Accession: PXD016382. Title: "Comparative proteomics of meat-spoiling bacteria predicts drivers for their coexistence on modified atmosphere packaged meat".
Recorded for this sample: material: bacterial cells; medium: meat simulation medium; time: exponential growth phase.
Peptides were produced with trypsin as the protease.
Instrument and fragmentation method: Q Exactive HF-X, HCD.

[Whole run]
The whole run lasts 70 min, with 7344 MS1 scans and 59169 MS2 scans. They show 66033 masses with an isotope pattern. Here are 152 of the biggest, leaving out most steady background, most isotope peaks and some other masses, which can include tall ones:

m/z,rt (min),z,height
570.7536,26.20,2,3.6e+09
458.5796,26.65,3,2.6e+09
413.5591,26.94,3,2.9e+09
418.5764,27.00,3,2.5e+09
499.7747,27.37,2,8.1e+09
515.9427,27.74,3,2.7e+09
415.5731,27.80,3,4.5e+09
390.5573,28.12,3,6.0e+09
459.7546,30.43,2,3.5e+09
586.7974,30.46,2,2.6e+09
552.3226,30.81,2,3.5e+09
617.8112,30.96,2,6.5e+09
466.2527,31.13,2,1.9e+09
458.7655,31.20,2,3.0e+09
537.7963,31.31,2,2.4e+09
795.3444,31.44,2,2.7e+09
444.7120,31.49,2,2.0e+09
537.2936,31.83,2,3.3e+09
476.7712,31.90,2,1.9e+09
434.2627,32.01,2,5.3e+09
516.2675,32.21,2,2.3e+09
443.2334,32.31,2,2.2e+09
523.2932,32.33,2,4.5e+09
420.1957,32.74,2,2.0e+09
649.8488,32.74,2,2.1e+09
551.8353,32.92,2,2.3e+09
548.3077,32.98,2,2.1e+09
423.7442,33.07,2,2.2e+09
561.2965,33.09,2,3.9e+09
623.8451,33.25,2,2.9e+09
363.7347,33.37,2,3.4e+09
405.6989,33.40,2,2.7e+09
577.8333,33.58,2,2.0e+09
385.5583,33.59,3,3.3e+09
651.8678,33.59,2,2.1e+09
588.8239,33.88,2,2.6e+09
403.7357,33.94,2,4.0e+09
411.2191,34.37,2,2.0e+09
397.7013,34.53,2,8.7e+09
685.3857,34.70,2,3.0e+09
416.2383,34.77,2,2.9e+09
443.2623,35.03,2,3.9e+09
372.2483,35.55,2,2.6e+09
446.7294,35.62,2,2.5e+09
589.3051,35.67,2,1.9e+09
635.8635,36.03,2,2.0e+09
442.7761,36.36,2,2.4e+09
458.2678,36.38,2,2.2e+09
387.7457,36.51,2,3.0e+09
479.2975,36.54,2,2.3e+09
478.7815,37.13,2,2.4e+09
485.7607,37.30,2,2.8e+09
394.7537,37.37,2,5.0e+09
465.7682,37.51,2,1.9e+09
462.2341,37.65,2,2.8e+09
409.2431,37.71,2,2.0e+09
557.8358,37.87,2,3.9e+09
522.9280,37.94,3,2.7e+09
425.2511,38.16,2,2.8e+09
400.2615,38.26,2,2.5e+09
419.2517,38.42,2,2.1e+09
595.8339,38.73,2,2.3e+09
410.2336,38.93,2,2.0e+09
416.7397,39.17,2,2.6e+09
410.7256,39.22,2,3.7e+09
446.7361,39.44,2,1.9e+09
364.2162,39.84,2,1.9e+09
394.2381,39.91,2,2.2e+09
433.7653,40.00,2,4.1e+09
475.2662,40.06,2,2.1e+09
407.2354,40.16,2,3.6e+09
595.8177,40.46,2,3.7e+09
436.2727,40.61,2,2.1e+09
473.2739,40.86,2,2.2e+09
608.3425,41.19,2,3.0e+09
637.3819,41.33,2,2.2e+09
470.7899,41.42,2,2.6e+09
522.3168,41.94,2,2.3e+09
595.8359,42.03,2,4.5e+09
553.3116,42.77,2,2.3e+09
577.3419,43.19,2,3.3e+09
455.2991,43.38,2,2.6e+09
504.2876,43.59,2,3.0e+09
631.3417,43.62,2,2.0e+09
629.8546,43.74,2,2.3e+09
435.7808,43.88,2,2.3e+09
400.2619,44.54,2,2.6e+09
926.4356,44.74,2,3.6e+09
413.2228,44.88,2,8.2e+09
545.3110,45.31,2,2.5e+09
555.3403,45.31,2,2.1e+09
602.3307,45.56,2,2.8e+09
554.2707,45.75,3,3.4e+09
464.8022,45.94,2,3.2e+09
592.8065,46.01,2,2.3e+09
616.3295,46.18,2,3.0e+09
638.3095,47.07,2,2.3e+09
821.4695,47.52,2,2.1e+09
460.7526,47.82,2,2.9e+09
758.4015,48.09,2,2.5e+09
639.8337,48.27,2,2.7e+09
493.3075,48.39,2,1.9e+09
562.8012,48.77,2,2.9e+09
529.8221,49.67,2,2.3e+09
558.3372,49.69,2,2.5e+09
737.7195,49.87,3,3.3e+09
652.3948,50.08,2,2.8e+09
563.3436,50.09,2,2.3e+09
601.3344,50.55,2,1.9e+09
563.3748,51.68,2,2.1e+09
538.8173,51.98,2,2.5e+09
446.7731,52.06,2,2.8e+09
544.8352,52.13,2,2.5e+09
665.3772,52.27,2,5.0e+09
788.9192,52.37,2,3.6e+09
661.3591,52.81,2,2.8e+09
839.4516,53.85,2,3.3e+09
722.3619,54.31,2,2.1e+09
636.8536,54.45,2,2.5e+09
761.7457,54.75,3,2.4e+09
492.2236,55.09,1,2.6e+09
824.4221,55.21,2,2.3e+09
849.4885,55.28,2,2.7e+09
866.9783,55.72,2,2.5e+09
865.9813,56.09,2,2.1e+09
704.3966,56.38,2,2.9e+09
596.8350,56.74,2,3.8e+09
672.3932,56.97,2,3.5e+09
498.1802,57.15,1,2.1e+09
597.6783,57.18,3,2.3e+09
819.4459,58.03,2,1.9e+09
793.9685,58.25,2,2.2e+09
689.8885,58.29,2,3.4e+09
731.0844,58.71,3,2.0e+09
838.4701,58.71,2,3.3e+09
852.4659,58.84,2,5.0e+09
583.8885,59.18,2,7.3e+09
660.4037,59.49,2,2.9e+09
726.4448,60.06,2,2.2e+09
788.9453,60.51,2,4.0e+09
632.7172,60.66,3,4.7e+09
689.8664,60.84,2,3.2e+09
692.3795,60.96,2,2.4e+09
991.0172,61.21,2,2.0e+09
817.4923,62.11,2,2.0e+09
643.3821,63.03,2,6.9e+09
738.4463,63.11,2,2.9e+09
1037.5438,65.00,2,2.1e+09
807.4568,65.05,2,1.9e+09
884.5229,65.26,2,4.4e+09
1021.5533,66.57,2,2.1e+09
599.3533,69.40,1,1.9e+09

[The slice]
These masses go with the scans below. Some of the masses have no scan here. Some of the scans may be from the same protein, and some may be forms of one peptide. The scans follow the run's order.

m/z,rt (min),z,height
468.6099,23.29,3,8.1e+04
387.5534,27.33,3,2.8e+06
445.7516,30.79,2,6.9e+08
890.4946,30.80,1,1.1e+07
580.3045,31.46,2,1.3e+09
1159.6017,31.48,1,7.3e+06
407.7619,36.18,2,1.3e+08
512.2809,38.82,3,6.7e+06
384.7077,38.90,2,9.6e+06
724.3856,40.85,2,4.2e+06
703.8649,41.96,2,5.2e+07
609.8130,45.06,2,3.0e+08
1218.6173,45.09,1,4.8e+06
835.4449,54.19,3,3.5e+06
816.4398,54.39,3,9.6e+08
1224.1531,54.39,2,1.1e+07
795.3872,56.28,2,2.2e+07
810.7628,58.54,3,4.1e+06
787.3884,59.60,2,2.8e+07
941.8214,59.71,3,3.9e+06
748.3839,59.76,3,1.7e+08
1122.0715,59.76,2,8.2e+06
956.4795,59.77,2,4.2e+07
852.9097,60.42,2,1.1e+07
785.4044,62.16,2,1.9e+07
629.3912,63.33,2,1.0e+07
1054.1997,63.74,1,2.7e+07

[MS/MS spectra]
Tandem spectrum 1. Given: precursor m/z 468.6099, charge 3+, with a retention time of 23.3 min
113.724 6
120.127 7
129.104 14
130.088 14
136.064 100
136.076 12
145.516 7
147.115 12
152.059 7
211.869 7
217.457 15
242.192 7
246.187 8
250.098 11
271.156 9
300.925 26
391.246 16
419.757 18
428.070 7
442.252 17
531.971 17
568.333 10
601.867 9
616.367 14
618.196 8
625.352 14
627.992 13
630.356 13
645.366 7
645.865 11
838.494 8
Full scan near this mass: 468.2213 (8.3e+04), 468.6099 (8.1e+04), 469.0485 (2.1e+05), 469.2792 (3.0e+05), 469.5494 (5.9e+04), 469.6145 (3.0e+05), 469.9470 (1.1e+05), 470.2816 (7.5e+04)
Assignment: unidentified

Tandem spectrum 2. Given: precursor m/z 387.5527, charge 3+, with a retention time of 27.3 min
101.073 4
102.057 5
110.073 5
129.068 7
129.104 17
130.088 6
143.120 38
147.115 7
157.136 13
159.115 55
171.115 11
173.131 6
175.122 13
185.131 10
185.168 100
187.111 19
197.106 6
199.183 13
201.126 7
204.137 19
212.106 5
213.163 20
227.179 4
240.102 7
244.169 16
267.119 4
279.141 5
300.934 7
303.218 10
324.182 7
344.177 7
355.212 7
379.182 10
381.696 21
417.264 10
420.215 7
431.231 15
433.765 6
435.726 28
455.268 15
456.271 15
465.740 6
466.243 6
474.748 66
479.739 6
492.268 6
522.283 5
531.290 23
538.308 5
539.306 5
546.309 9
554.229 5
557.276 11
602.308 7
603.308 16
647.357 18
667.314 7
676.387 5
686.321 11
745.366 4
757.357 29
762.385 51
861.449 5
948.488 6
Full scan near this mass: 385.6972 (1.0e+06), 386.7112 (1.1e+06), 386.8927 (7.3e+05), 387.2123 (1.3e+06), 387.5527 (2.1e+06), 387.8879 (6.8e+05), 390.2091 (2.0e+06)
Assignment: VLSVDTEKNR
P(correct): 99%
Source protein: 30S ribosomal protein S1 (rpfA, A0A1D2LUN4)
Interpreted peaks: 102.057 = immonium E | 159.115 = SV-CO internal | 173.131 = LS-CO internal | 175.122 = y1 | 185.168 = a2 | 187.111 = SV internal | 201.126 = LS internal | 213.163 = b2 | 324.182 = y5++ | 381.696 = y6++ | 417.264 = y3 | 431.231 = y7++ | 465.740 = y8-H2O++ | 466.243 = y8-H2O++ M+1 | 474.748 = y8++ | 522.283 = y9-H2O++ | 531.290 = y9++ | 546.309 = y4 | 647.357 = y5 | 762.385 = y6 | 861.449 = y7 | 948.488 = y8

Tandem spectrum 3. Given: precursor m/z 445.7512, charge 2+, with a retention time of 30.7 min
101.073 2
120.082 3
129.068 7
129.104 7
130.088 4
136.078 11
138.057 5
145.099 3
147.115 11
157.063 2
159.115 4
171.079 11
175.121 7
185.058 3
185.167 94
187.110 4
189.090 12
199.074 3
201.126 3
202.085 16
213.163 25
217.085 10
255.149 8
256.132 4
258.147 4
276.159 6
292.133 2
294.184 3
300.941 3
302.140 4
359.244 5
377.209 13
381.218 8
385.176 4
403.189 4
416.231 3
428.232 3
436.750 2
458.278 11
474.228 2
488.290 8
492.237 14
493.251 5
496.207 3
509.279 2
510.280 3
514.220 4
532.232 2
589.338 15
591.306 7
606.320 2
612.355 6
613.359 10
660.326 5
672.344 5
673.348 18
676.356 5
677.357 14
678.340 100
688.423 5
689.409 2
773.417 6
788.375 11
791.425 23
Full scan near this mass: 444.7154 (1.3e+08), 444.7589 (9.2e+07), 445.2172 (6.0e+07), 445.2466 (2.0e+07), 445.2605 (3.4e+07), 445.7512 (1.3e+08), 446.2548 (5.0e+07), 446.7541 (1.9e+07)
Relative to scan 2, the neutral mass is about 270.15 Da lighter. Shared peaks include scan 2's b2. Moved by the same mass: scan 2's y3 to 147.115 (y1 here), y4 to 276.159 (y2 here), y5 to 377.209 (y3 here), y6 to 492.237 (y4 here), y7 to 591.306 (y5 here).
Assignment: VLSVDTEK
P(correct): 99%
Source protein: 30S ribosomal protein S1 (rpfA, A0A1D2LUN4)
Interpreted peaks: 129.104 = y1-H2O | 130.088 = y1-NH3 | 147.115 = y1 | 159.115 = SV-CO internal | 185.167 = a2 | 187.110 = SV internal | 189.090 = DT-CO internal | 199.074 = DT-H2O internal | 201.126 = LS internal | 213.163 = b2 | 217.085 = DT internal | 258.147 = y2-H2O | 276.159 = y2 | 302.140 = SVD internal | 377.209 = y3 | 403.189 = SVDT internal | 436.750 = p-H2O++ | 474.228 = y4-H2O | 492.237 = y4 | 591.306 = y5 | 660.326 = y6-H2O | 678.340 = y6 | 773.417 = y7-H2O | 791.425 = y7

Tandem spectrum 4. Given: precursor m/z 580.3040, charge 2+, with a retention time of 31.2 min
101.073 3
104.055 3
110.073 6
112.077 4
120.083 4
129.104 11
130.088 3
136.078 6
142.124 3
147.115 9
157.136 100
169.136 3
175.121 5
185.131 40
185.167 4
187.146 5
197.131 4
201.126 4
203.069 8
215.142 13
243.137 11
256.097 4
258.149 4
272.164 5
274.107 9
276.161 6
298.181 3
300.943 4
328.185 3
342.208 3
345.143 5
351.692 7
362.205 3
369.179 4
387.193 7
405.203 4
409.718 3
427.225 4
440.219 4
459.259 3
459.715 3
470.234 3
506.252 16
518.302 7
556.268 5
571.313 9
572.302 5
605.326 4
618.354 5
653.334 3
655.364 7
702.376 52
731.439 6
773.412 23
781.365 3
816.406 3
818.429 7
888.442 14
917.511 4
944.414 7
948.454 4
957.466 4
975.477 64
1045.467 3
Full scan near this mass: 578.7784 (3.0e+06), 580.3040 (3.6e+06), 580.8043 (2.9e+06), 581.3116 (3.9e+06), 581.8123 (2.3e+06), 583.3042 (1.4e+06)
Assignment: ALSDAPVTEEK
P(correct): 99%
Source protein: 30S ribosomal protein S1 (rpfA, A0A1D2LUN4)
Interpreted peaks: 129.104 = y1-H2O | 130.088 = y1-NH3 | 147.115 = y1 | 157.136 = a2 | 169.136 = PV-CO internal | 185.131 = b2 | 197.131 = PV internal | 201.126 = LS internal | 203.069 = SD internal | 256.097 = SDA-H2O internal | 258.149 = y2-H2O | 272.164 = b3 | 274.107 = SDA internal | 276.161 = y2 | 298.181 = PVT internal | 351.692 = y6++ | 369.179 = b4-H2O | 387.193 = b4 | 405.203 = y3 | 427.225 = PVTE internal | 440.219 = b5-H2O | 506.252 = y4 | 556.268 = PVTEE internal | 605.326 = y5 | 702.376 = y6 | 773.412 = y7 | 888.442 = y8 | 957.466 = y9-H2O | 975.477 = y9

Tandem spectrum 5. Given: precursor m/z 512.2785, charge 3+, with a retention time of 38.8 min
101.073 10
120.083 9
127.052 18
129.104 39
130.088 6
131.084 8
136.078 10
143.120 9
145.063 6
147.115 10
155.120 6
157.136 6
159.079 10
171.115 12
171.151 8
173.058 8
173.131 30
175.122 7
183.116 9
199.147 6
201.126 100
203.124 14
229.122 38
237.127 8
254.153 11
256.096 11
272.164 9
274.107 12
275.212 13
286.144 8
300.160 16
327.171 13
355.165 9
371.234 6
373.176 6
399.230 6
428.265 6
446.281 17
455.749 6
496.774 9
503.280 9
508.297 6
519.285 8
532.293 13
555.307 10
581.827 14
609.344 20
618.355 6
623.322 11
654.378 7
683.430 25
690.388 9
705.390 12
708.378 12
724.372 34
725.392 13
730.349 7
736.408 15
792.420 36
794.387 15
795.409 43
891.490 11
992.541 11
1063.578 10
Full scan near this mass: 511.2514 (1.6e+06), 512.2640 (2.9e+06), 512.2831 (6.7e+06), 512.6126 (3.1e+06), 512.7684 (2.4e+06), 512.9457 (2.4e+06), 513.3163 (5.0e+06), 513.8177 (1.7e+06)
Assignment: GDTVVATVSSVEDKK
P(correct): 99%
Source protein: 30S ribosomal protein S1 (rpfA, A0A1D2LUN4)
Interpreted peaks: 129.104 = y1-H2O | 130.088 = y1-NH3 | 145.063 = a2 | 147.115 = y1 | 173.058 = b2 | 254.153 = VAT-H2O internal | 256.096 = b3-H2O | 272.164 = VAT internal | 274.107 = b3 | 275.212 = y2 | 355.165 = b4-H2O | 371.234 = TVVA internal | 373.176 = b4 | 496.774 = y9++ | 519.285 = y4 | 532.293 = y10++ | 581.827 = y11++ | 618.355 = y5 | 705.390 = y6 | 725.392 = b8-H2O | 792.420 = y7 | 891.490 = y8 | 992.541 = y9 | 1063.578 = y10

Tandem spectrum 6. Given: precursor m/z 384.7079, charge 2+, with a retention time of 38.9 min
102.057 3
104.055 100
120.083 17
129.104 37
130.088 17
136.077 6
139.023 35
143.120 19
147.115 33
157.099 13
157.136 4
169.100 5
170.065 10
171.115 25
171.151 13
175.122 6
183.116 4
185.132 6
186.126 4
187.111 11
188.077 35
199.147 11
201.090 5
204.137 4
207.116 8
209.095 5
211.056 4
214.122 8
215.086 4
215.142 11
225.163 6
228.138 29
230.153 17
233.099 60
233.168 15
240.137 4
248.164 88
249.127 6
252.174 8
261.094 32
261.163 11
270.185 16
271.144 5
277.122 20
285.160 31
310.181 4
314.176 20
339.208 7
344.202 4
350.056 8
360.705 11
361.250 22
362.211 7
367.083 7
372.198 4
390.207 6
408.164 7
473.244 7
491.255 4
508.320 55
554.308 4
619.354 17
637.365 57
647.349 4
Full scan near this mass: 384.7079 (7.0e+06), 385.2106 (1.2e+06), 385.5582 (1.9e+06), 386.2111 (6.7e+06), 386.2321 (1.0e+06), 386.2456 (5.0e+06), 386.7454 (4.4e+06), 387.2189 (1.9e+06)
Assignment: unknown

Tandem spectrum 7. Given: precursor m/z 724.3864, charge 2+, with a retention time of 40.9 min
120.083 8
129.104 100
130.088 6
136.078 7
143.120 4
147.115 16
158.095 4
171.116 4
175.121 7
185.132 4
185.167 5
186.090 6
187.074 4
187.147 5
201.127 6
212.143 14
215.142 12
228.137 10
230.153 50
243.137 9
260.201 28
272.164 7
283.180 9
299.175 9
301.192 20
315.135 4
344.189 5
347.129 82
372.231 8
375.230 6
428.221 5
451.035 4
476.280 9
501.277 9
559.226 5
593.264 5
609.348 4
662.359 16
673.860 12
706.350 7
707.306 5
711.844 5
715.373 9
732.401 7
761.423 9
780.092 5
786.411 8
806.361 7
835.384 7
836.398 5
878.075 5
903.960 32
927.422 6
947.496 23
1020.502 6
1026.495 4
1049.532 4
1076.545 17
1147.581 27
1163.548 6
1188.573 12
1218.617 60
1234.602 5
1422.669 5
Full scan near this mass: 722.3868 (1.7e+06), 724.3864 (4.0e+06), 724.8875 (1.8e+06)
Assignment: TKAAEGEVWTDLK
P(correct): 99%
Source protein: 30S ribosomal protein S1 (rpfA, A0A1D2LUN4)
Interpreted peaks: 129.104 = y1-H2O | 130.088 = y1-NH3 | 147.115 = y1 | 187.074 = EG internal | 212.143 = b2-H2O | 230.153 = b2 | 260.201 = y2 | 283.180 = b3-H2O | 301.192 = b3 | 372.231 = b4 | 375.230 = y3 | 476.280 = y4 | 501.277 = b5 | 662.359 = y5 | 673.860 = y12++ | 715.373 = p-H2O++ | 761.423 = y6 | 786.411 = b8 | 947.496 = y8 | 1076.545 = y9 | 1147.581 = y10 | 1188.573 = b11 | 1218.617 = y11

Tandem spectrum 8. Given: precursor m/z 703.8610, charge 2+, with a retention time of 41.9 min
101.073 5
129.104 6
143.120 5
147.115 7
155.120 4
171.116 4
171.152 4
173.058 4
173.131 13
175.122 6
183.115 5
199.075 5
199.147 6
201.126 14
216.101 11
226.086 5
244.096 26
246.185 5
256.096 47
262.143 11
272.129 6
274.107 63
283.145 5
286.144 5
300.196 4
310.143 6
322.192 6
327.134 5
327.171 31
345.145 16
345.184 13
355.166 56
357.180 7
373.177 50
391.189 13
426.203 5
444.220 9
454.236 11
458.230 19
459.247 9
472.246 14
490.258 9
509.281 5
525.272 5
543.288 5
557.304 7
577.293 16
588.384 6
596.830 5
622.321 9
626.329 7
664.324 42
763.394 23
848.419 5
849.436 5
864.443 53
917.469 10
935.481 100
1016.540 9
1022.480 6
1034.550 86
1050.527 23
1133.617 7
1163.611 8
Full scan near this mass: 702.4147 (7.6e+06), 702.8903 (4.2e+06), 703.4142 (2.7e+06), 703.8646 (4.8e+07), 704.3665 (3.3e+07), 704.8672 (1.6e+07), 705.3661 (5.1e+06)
Against scan 5, this peptide measures about 128.11 Da lighter. The peaks in common include that scan's b2, b3, b4 and y1. Shifted by that mass: scan 5's y4 to 391.189 (y3 here), y5 to 490.258 (y4 here), y6 to 577.293 (y5 here), y7 to 664.324 (y6 here), y8 to 763.394 (y7 here).
Assignment: GDTVVATVSSVEDK
P(correct): 90%
Source protein: 30S ribosomal protein S1 (rpfA, A0A1D2LUN4)
Interpreted peaks: 129.104 = y1-H2O | 143.120 = VA-CO internal | 147.115 = y1 | 171.116 = VA internal | 171.152 = VV-CO internal | 173.058 = b2 | 173.131 = TV-CO internal | 183.115 = TV-H2O internal | 199.147 = VV internal | 201.126 = TV internal | 256.096 = b3-H2O | 262.143 = y2 | 274.107 = b3 | 300.196 = TVV internal | 345.184 = a4 | 355.166 = b4-H2O | 373.177 = b4 | 391.189 = y3 | 454.236 = b5-H2O | 472.246 = b5 | 490.258 = y4 | 525.272 = b6-H2O | 543.288 = b6 | 577.293 = y5 | 626.329 = b7-H2O | 664.324 = y6 | 763.394 = y7 | 864.443 = y8 | 917.469 = b10 | 935.481 = y9 | 1016.540 = b11 | 1034.550 = y10 | 1133.617 = y11

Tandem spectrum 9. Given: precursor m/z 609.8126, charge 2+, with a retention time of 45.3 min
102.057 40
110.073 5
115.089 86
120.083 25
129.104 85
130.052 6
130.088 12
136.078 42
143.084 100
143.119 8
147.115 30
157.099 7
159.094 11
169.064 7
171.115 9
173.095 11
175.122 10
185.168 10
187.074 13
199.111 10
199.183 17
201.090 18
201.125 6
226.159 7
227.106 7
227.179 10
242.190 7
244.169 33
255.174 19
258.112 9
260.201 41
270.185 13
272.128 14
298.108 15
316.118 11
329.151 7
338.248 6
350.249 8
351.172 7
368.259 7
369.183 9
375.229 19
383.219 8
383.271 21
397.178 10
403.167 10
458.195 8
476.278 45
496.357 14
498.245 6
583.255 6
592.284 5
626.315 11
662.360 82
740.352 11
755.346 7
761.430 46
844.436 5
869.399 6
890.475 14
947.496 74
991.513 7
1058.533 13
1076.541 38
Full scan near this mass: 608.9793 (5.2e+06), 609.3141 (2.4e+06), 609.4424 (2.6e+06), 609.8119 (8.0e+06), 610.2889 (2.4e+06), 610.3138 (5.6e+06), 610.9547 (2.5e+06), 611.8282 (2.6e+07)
Compared with scan 7, this peptide measures about 229.15 Da lighter. The peaks in common include that scan's y1, y2, y3, y4, y5, y6, y8 and y9. Moved by the same mass: that scan's b4 to 143.084 (b2 here), b5 to 272.128 (b3 here).
Assignment: AAEGEVWTDLK
P(correct): 99%
Source protein: 30S ribosomal protein S1 (rpfA, A0A1D2LUN4)
Interpreted peaks: 102.057 = immonium E | 115.089 = a2 | 129.104 = y1-H2O | 130.088 = y1-NH3 | 143.084 = b2 | 147.115 = y1 | 159.094 = immonium W | 169.064 = EG-H2O internal | 173.095 = AE-CO internal | 187.074 = EG internal | 201.090 = AE internal | 242.190 = y2-H2O | 258.112 = AEG internal | 260.201 = y2 | 272.128 = b3 | 298.108 = EGE-H2O internal | 316.118 = EGE internal | 329.151 = b4 | 375.229 = y3 | 403.167 = WTD internal | 458.195 = b5 | 476.278 = y4 | 662.360 = y5 | 761.430 = y6 | 890.475 = y7 | 947.496 = y8 | 1058.533 = y9-H2O | 1076.541 = y9

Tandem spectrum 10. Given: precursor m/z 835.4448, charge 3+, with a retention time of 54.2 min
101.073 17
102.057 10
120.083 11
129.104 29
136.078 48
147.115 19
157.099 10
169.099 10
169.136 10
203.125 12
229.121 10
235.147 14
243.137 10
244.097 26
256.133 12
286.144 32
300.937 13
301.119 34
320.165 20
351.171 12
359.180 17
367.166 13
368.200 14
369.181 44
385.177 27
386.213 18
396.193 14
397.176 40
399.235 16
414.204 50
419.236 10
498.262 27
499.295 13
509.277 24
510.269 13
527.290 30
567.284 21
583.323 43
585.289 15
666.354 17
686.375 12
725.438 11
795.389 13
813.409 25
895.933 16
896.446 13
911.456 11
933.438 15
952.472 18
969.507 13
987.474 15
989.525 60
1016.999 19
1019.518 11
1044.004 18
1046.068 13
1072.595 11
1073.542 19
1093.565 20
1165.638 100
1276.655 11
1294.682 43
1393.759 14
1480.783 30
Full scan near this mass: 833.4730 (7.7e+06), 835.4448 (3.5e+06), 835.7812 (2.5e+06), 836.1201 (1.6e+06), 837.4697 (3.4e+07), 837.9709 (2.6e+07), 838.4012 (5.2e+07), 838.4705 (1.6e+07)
Assignment: QDGLLPASELSVEPVEDAH(cam)TLVK
P(correct): 70%
Source protein: 30S ribosomal protein S1 (rpfA, A0A1D2LUN4), if the peptide is right
Interpreted peaks: 101.073 = a1 | 102.057 = immonium E | 129.104 = y1-H2O | 147.115 = y1 | 169.099 = PA internal | 229.121 = VE internal | 243.137 = EL internal | 244.097 = b2 | 256.133 = PAS internal | 286.144 = DGL internal | 301.119 = b3 | 385.177 = PASE internal | 396.193 = b4-H2O | 397.176 = b4-NH3 | 414.204 = b4 | 498.262 = PASEL internal | 499.295 = a5 | 509.277 = b5-H2O | 527.290 = b5 | 583.323 = y10++ | 725.438 = y6 | 911.456 = b9 | 969.507 = y8 | 989.525 = y18++ | 1046.068 = y19++ | 1073.542 = b20++ | 1093.565 = b11-H2O | 1165.638 = y10 | 1294.682 = y11 | 1393.759 = y12 | 1480.783 = y13

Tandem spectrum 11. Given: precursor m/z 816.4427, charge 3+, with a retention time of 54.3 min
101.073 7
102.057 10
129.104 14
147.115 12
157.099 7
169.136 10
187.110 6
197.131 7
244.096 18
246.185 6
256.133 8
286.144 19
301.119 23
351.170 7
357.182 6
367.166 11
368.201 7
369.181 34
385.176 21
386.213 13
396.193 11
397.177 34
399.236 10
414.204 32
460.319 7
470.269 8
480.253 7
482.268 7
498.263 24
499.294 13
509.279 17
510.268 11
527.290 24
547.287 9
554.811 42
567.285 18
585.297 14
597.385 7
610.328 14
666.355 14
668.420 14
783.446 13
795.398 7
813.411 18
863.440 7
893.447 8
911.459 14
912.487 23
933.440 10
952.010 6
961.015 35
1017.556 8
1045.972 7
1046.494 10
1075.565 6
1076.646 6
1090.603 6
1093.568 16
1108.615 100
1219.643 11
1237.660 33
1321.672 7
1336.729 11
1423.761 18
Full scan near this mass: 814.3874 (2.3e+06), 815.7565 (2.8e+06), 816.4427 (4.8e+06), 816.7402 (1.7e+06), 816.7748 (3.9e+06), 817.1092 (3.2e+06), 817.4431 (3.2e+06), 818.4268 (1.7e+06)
Assignment: QDGLLPASELSVEPVEDAHTLVK
P(correct): 99%
Source protein: 30S ribosomal protein S1 (rpfA, A0A1D2LUN4)
Interpreted peaks: 101.073 = a1 | 102.057 = immonium E | 129.104 = y1-H2O | 147.115 = y1 | 169.136 = PV-CO internal | 187.110 = SV internal | 197.131 = PV internal | 244.096 = b2 | 246.185 = y2 | 256.133 = PAS internal | 286.144 = DGL internal | 301.119 = b3 | 385.176 = PASE internal | 396.193 = b4-H2O | 397.177 = b4-NH3 | 414.204 = b4 | 460.319 = y4 | 498.263 = PASEL internal | 499.294 = a5 | 509.279 = b5-H2O | 510.268 = b5-NH3 | 527.290 = b5 | 554.811 = y10++ | 585.297 = PASELS internal | 597.385 = y5 | 610.328 = y11-H2O++ | 668.420 = y6 | 783.446 = y7 | 893.447 = b9-H2O | 911.459 = b9 | 912.487 = y8 | 952.010 = y18-H2O++ | 961.015 = y18++ | 1017.556 = y19++ | 1090.603 = y10-H2O | 1093.568 = b11-H2O | 1108.615 = y10 | 1219.643 = y11-H2O | 1237.660 = y11 | 1321.672 = b13-H2O | 1336.729 = y12 | 1423.761 = y13

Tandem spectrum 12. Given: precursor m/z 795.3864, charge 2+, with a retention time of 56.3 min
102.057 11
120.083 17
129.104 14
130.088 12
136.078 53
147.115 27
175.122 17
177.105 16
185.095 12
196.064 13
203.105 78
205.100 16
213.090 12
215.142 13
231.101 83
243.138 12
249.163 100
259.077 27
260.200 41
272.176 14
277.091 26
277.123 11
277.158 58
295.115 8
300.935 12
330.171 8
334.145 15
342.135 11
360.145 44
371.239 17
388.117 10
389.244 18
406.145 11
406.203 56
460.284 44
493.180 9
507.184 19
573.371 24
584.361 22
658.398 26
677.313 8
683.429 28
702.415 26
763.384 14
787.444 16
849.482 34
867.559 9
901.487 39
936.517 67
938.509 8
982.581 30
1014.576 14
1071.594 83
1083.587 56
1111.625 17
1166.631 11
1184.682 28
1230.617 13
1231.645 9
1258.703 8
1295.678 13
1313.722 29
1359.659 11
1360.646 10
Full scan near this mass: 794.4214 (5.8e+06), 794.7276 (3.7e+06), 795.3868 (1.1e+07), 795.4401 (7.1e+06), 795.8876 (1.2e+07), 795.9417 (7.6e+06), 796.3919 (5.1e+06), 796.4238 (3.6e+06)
Assignment: TEEM(ox)FSFEIAELK
P(correct): 99%
Source protein: 30S ribosomal protein S1 (rpfA, A0A1D2LUN4)
Interpreted peaks: 102.057 = immonium E | 120.083 = immonium F | 129.104 = y1-H2O | 130.088 = y1-NH3 | 147.115 = y1 | 203.105 = a2 | 213.090 = b2-H2O | 231.101 = b2 | 260.200 = y2 | 342.135 = b3-H2O | 360.145 = b3 | 371.239 = y3-H2O | 389.244 = y3 | 460.284 = y4 | 507.184 = b4 | 573.371 = y5 | 702.415 = y6 | 763.384 = p-CH4SO++ | 849.482 = y7 | 936.517 = y8 | 1083.587 = y9 | 1166.631 = y10-CH4SO | 1230.617 = y10 | 1295.678 = y11-CH4SO | 1359.659 = y11

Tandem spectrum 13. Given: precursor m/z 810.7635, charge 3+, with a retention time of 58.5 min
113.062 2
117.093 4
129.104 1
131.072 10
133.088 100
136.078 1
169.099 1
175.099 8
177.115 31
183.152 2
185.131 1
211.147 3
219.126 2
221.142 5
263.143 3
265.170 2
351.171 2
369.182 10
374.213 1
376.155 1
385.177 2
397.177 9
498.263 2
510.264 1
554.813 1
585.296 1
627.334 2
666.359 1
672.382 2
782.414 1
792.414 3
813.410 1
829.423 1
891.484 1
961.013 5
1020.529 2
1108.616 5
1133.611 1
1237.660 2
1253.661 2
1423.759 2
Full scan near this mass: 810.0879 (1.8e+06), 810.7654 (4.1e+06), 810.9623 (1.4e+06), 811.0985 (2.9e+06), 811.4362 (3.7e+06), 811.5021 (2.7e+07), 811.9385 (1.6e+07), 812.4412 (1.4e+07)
Against scan 11, the neutral mass is about 17.04 Da lighter. The peaks in common include scan 11's y10, y10++, y11, y13 and y18++. Shifted by that mass: scan 11's b5 to 510.264.
Assignment: (pyro)-QDGLLPASELSVEPVEDAHTLVK
P(correct): 60%
Source protein: 30S ribosomal protein S1 (rpfA, A0A1D2LUN4), if the peptide is right
Interpreted peaks: 129.104 = y1-H2O | 369.182 = a4 | 397.177 = b4 | 510.264 = b5 | 554.813 = y10++ | 961.013 = y18++ | 1108.616 = y10 | 1237.660 = y11 | 1423.759 = y13
Probable second peptide in the scan: DYPLIEVGTMTLNR, 2+, precursor 811.43. Ions: 376.155 = b3 | 792.414 = y7 | 891.484 = y8 | 1020.529 = y9 | 1133.611 = y10

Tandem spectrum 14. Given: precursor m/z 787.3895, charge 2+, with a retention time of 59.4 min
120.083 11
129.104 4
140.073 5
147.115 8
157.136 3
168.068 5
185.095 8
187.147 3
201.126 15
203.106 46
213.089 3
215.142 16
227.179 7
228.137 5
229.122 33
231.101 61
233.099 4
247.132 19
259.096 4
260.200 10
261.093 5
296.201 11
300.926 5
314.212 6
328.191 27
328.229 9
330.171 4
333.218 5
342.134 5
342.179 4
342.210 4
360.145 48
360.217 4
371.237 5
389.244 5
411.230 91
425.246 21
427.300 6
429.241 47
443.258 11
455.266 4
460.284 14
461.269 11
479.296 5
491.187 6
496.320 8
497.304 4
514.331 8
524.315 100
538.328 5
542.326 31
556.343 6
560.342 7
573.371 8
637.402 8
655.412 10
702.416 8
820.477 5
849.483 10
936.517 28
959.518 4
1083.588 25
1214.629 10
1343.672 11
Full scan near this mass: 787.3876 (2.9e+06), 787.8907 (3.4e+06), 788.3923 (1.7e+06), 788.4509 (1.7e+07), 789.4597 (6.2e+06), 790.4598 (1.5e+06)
Compared with scan 12, this peptide measures about 15.99 Da lighter. The peaks in common include that scan's y2, y3, y4, y5, y6, y7, y8 and y9. Moved by the same mass: scan 12's b4 to 491.187, y10 to 1214.629, y11 to 1343.672.
Assignment: TEEMFSFEIAELK
P(correct): 99%
Source protein: 30S ribosomal protein S1 (rpfA, A0A1D2LUN4)
Interpreted peaks: 120.083 = immonium F | 129.104 = y1-H2O | 147.115 = y1 | 203.106 = a2 | 213.089 = b2-H2O | 231.101 = b2 | 260.200 = y2 | 342.134 = b3-H2O | 360.145 = b3 | 371.237 = y3-H2O | 389.244 = y3 | 425.246 = y7++ | 443.258 = y4-NH3 | 460.284 = y4 | 491.187 = b4 | 556.343 = y5-NH3 | 573.371 = y5 | 702.416 = y6 | 849.483 = y7 | 936.517 = y8 | 1083.588 = y9 | 1214.629 = y10 | 1343.672 = y11

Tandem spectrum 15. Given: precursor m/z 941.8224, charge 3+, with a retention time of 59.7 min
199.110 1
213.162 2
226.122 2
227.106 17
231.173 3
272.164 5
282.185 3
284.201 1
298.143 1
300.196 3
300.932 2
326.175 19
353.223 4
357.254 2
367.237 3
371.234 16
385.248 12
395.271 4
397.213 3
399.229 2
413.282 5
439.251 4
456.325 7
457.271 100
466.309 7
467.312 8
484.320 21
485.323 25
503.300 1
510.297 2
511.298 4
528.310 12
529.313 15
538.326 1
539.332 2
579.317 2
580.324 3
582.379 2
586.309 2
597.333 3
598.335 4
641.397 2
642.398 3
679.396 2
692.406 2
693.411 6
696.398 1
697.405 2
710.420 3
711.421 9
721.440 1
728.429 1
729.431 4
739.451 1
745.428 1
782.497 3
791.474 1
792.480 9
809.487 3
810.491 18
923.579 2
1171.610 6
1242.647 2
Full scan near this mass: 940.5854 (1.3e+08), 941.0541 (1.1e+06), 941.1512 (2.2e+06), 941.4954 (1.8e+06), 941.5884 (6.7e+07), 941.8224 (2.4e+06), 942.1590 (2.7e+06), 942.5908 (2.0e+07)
Assignment: ATLPQPWDNISEQVAPDDVLEGTVAR selected as M+2
P(correct): 60%
Source protein: 30S ribosomal protein S1 (rpfA, A0A1D2LUN4), if the peptide is right
Interpreted peaks: 503.300 = y5 | 511.298 = b5 | 586.309 = y11++ | 745.428 = y7 | 1171.610 = y11 | 1242.647 = y12

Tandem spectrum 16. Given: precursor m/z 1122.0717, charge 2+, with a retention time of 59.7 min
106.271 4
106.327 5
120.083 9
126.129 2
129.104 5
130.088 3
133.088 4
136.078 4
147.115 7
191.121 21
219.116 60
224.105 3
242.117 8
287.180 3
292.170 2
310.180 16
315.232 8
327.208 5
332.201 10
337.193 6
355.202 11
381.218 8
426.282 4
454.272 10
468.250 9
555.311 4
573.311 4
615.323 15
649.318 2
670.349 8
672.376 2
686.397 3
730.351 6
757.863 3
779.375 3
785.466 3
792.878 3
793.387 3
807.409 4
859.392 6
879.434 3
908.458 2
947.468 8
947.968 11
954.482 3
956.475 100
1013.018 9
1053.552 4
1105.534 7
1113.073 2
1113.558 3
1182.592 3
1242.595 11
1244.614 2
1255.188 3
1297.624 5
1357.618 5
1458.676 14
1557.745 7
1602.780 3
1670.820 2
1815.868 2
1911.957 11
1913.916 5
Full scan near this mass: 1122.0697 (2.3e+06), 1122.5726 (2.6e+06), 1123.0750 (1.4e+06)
Assignment: AFIPGSLVTDHFVEDFSAYK
P(correct): 99%
Source protein: 30S ribosomal protein S1 (rpfA, A0A1D2LUN4)
Interpreted peaks: 120.083 = immonium F | 129.104 = y1-H2O | 130.088 = y1-NH3 | 136.078 = immonium Y | 147.115 = y1 | 191.121 = a2 | 219.116 = b2 | 224.105 = PGS-H2O internal | 242.117 = PGS internal | 292.170 = y2-H2O | 310.180 = y2 | 332.201 = b3 | 355.202 = IPGS internal | 381.218 = y3 | 454.272 = PGSLV internal | 468.250 = y4 | 573.311 = b6 | 615.323 = y5 | 686.397 = b7 | 730.351 = y6 | 779.375 = y13++ | 785.466 = b8 | 859.392 = y7 | 879.434 = y15++ | 947.468 = y17-H2O++ | 947.968 = y17-H2O++ M+1 | 956.475 = y17++ | 1013.018 = y18++ | 1105.534 = y9 | 1113.073 = p-H2O++ | 1113.558 = p-NH3++ | 1242.595 = y10 | 1357.618 = y11 | 1458.676 = y12 | 1557.745 = y13 | 1670.820 = y14

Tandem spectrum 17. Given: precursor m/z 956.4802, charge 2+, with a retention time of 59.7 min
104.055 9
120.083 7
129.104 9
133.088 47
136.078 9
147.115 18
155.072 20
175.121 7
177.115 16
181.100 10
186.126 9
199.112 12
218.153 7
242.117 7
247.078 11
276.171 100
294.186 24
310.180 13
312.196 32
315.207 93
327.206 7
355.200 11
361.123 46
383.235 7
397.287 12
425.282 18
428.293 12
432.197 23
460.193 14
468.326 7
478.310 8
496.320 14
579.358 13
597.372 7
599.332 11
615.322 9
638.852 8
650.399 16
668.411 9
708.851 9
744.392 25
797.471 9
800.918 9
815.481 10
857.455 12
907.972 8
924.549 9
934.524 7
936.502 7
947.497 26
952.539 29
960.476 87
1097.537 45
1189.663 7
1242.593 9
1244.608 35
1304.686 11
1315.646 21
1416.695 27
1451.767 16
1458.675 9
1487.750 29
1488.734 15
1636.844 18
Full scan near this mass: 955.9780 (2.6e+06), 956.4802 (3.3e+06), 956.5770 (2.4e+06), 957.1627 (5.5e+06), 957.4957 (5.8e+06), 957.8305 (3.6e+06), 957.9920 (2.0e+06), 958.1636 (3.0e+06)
Assignment: MDNVFDYEDIQLIPAK selected as M+1
P(correct): 90%
Source protein: GMP reductase (guaC, A0A1D2KGK5)
Interpreted peaks: 104.055 = immonium M | 120.083 = immonium F | 129.104 = y1-H2O | 136.078 = immonium Y | 147.115 = y1 | 218.153 = y2 | 247.078 = b2 | 315.207 = y3 | 361.123 = b3 | 428.293 = y4 | 432.197 = a4 | 460.193 = b4 | 468.326 = IQLI internal | 1189.663 = y10 | 1304.686 = y11 | 1451.767 = y12

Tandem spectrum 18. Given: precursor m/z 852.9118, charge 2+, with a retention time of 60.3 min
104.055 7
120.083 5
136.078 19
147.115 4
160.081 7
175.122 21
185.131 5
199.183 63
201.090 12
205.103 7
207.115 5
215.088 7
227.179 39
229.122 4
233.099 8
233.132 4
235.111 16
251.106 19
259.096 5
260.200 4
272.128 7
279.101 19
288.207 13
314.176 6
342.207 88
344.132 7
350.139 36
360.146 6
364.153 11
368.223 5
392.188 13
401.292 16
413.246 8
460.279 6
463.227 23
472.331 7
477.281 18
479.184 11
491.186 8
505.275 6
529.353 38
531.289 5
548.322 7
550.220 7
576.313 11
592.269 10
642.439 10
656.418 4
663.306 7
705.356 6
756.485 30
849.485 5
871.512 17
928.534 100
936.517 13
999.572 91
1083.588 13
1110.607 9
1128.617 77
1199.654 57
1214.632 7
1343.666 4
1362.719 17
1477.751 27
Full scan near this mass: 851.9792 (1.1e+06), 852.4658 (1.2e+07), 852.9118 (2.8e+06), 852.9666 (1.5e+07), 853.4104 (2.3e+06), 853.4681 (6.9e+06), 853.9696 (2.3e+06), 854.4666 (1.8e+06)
Relative to scan 14, the neutral mass is about 131.04 Da heavier. Recurring here: that scan's y1, y2, y4, y7, y8, y9, y10 and y11. Moved by the same mass: that scan's b3 to 491.186 (b4 here).
Assignment: MTEEMFSFEIAELK
P(correct): 90%
Source protein: 30S ribosomal protein S1 (rpfA, A0A1D2LUN4)
Interpreted peaks: 104.055 = immonium M | 120.083 = immonium F | 147.115 = y1 | 205.103 = a2 | 215.088 = b2-H2O | 233.099 = b2 | 260.200 = y2 | 344.132 = b3-H2O | 460.279 = y4 | 491.186 = b4 | 849.485 = y7 | 936.517 = y8 | 1083.588 = y9 | 1214.632 = y10 | 1343.666 = y11
Probable second peptide in the scan: LLDYAEAGDNIGALLR, 2+, precursor 852.46. Ions: 175.122 = y1 | 227.179 = b2 | 288.207 = y2 | 342.207 = b3 | 401.292 = y3 | 472.331 = y4 | 505.275 = b4 | 529.353 = y5 | 576.313 = b5 | 642.439 = y6 | 705.356 = b6 | 756.485 = y7 | 871.512 = y8 | 928.534 = y9 | 999.572 = y10 | 1128.617 = y11 | 1199.654 = y12 | 1362.719 = y13 | 1477.751 = y14

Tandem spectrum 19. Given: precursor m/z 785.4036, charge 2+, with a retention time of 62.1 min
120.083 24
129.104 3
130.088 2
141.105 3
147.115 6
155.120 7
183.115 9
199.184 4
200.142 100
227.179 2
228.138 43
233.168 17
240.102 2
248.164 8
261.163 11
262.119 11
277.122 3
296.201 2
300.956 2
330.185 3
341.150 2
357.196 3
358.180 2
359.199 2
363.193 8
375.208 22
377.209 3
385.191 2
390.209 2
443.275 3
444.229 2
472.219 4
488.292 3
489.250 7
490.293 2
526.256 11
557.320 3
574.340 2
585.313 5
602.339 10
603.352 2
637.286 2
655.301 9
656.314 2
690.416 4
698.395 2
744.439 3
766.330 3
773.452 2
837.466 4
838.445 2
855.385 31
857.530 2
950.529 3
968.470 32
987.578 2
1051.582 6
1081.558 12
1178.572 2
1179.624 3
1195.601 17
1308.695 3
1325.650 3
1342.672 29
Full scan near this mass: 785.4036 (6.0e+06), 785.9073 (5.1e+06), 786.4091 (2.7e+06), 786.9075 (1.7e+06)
Assignment: NIFNLLAEEYTDK
P(correct): 99%
Source protein: Uncharacterized protein (BTBSAS_10055, A0A1D2KV13)
Interpreted peaks: 120.083 = immonium F | 129.104 = y1-H2O | 130.088 = y1-NH3 | 147.115 = y1 | 199.184 = LL-CO internal | 200.142 = a2 | 227.179 = LL internal | 228.138 = b2 | 233.168 = IF-CO internal | 261.163 = IF internal | 357.196 = b3-H2O | 358.180 = b3-NH3 | 363.193 = y3 | 375.208 = b3 | 488.292 = IFNL internal | 489.250 = b4 | 526.256 = y4 | 574.340 = a5 | 585.313 = b5-NH3 | 602.339 = b5 | 637.286 = y5-H2O | 655.301 = y5 | 698.395 = b6-NH3 | 766.330 = y6-H2O | 855.385 = y7 | 968.470 = y8 | 1081.558 = y9 | 1178.572 = y10-NH3 | 1195.601 = y10 | 1325.650 = y11-NH3 | 1342.672 = y11

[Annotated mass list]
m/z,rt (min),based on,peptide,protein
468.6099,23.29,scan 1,no label,-
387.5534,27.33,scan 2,VLSVDTEKNR,rpfA
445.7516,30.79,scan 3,VLSVDTEK,rpfA
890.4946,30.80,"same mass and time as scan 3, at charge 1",VLSVDTEK,rpfA
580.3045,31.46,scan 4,ALSDAPVTEEK,rpfA
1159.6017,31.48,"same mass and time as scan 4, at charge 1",ALSDAPVTEEK,rpfA
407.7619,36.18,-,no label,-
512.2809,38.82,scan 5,GDTVVATVSSVEDKK,rpfA
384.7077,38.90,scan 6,no label,-
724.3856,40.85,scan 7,TKAAEGEVWTDLK,rpfA
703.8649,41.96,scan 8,GDTVVATVSSVEDK,rpfA
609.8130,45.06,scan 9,AAEGEVWTDLK,rpfA
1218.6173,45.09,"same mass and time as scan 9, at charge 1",AAEGEVWTDLK,rpfA
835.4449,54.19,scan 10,QDGLLPASELSVEPVEDAH(cam)TLVK (uncertain),"rpfA, if the peptide is right"
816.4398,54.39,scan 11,QDGLLPASELSVEPVEDAHTLVK,rpfA
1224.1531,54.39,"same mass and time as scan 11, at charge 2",QDGLLPASELSVEPVEDAHTLVK,rpfA
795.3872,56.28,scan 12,TEEM(ox)FSFEIAELK,rpfA
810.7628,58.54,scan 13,(pyro)-QDGLLPASELSVEPVEDAHTLVK (uncertain),"rpfA, if the peptide is right"
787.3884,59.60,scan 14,TEEMFSFEIAELK,rpfA
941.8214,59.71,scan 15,ATLPQPWDNISEQVAPDDVLEGTVAR selected as M+2 (uncertain),"rpfA, if the peptide is right"
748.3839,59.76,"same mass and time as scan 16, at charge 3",AFIPGSLVTDHFVEDFSAYK,rpfA
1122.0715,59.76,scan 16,AFIPGSLVTDHFVEDFSAYK,rpfA
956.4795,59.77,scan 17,MDNVFDYEDIQLIPAK selected as M+1,guaC
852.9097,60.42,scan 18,MTEEMFSFEIAELK,rpfA
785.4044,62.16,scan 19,NIFNLLAEEYTDK,Uncharacterized protein (A0A1D2KV13)
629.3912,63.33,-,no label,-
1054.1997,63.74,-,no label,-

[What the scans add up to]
- Scans 2, 3, 4, 5, 7, 8, 9, 11, 12, 14, 16 and 18: 11 peptides of 30S ribosomal protein S1 (rpfA, A0A1D2LUN4). These scans cover residues 1-14, 16-30, 40-62, 84-96, 125-144, 241-250 and 343-353 of its 393 residues. Scans 10, 13 and 15 may belong here too.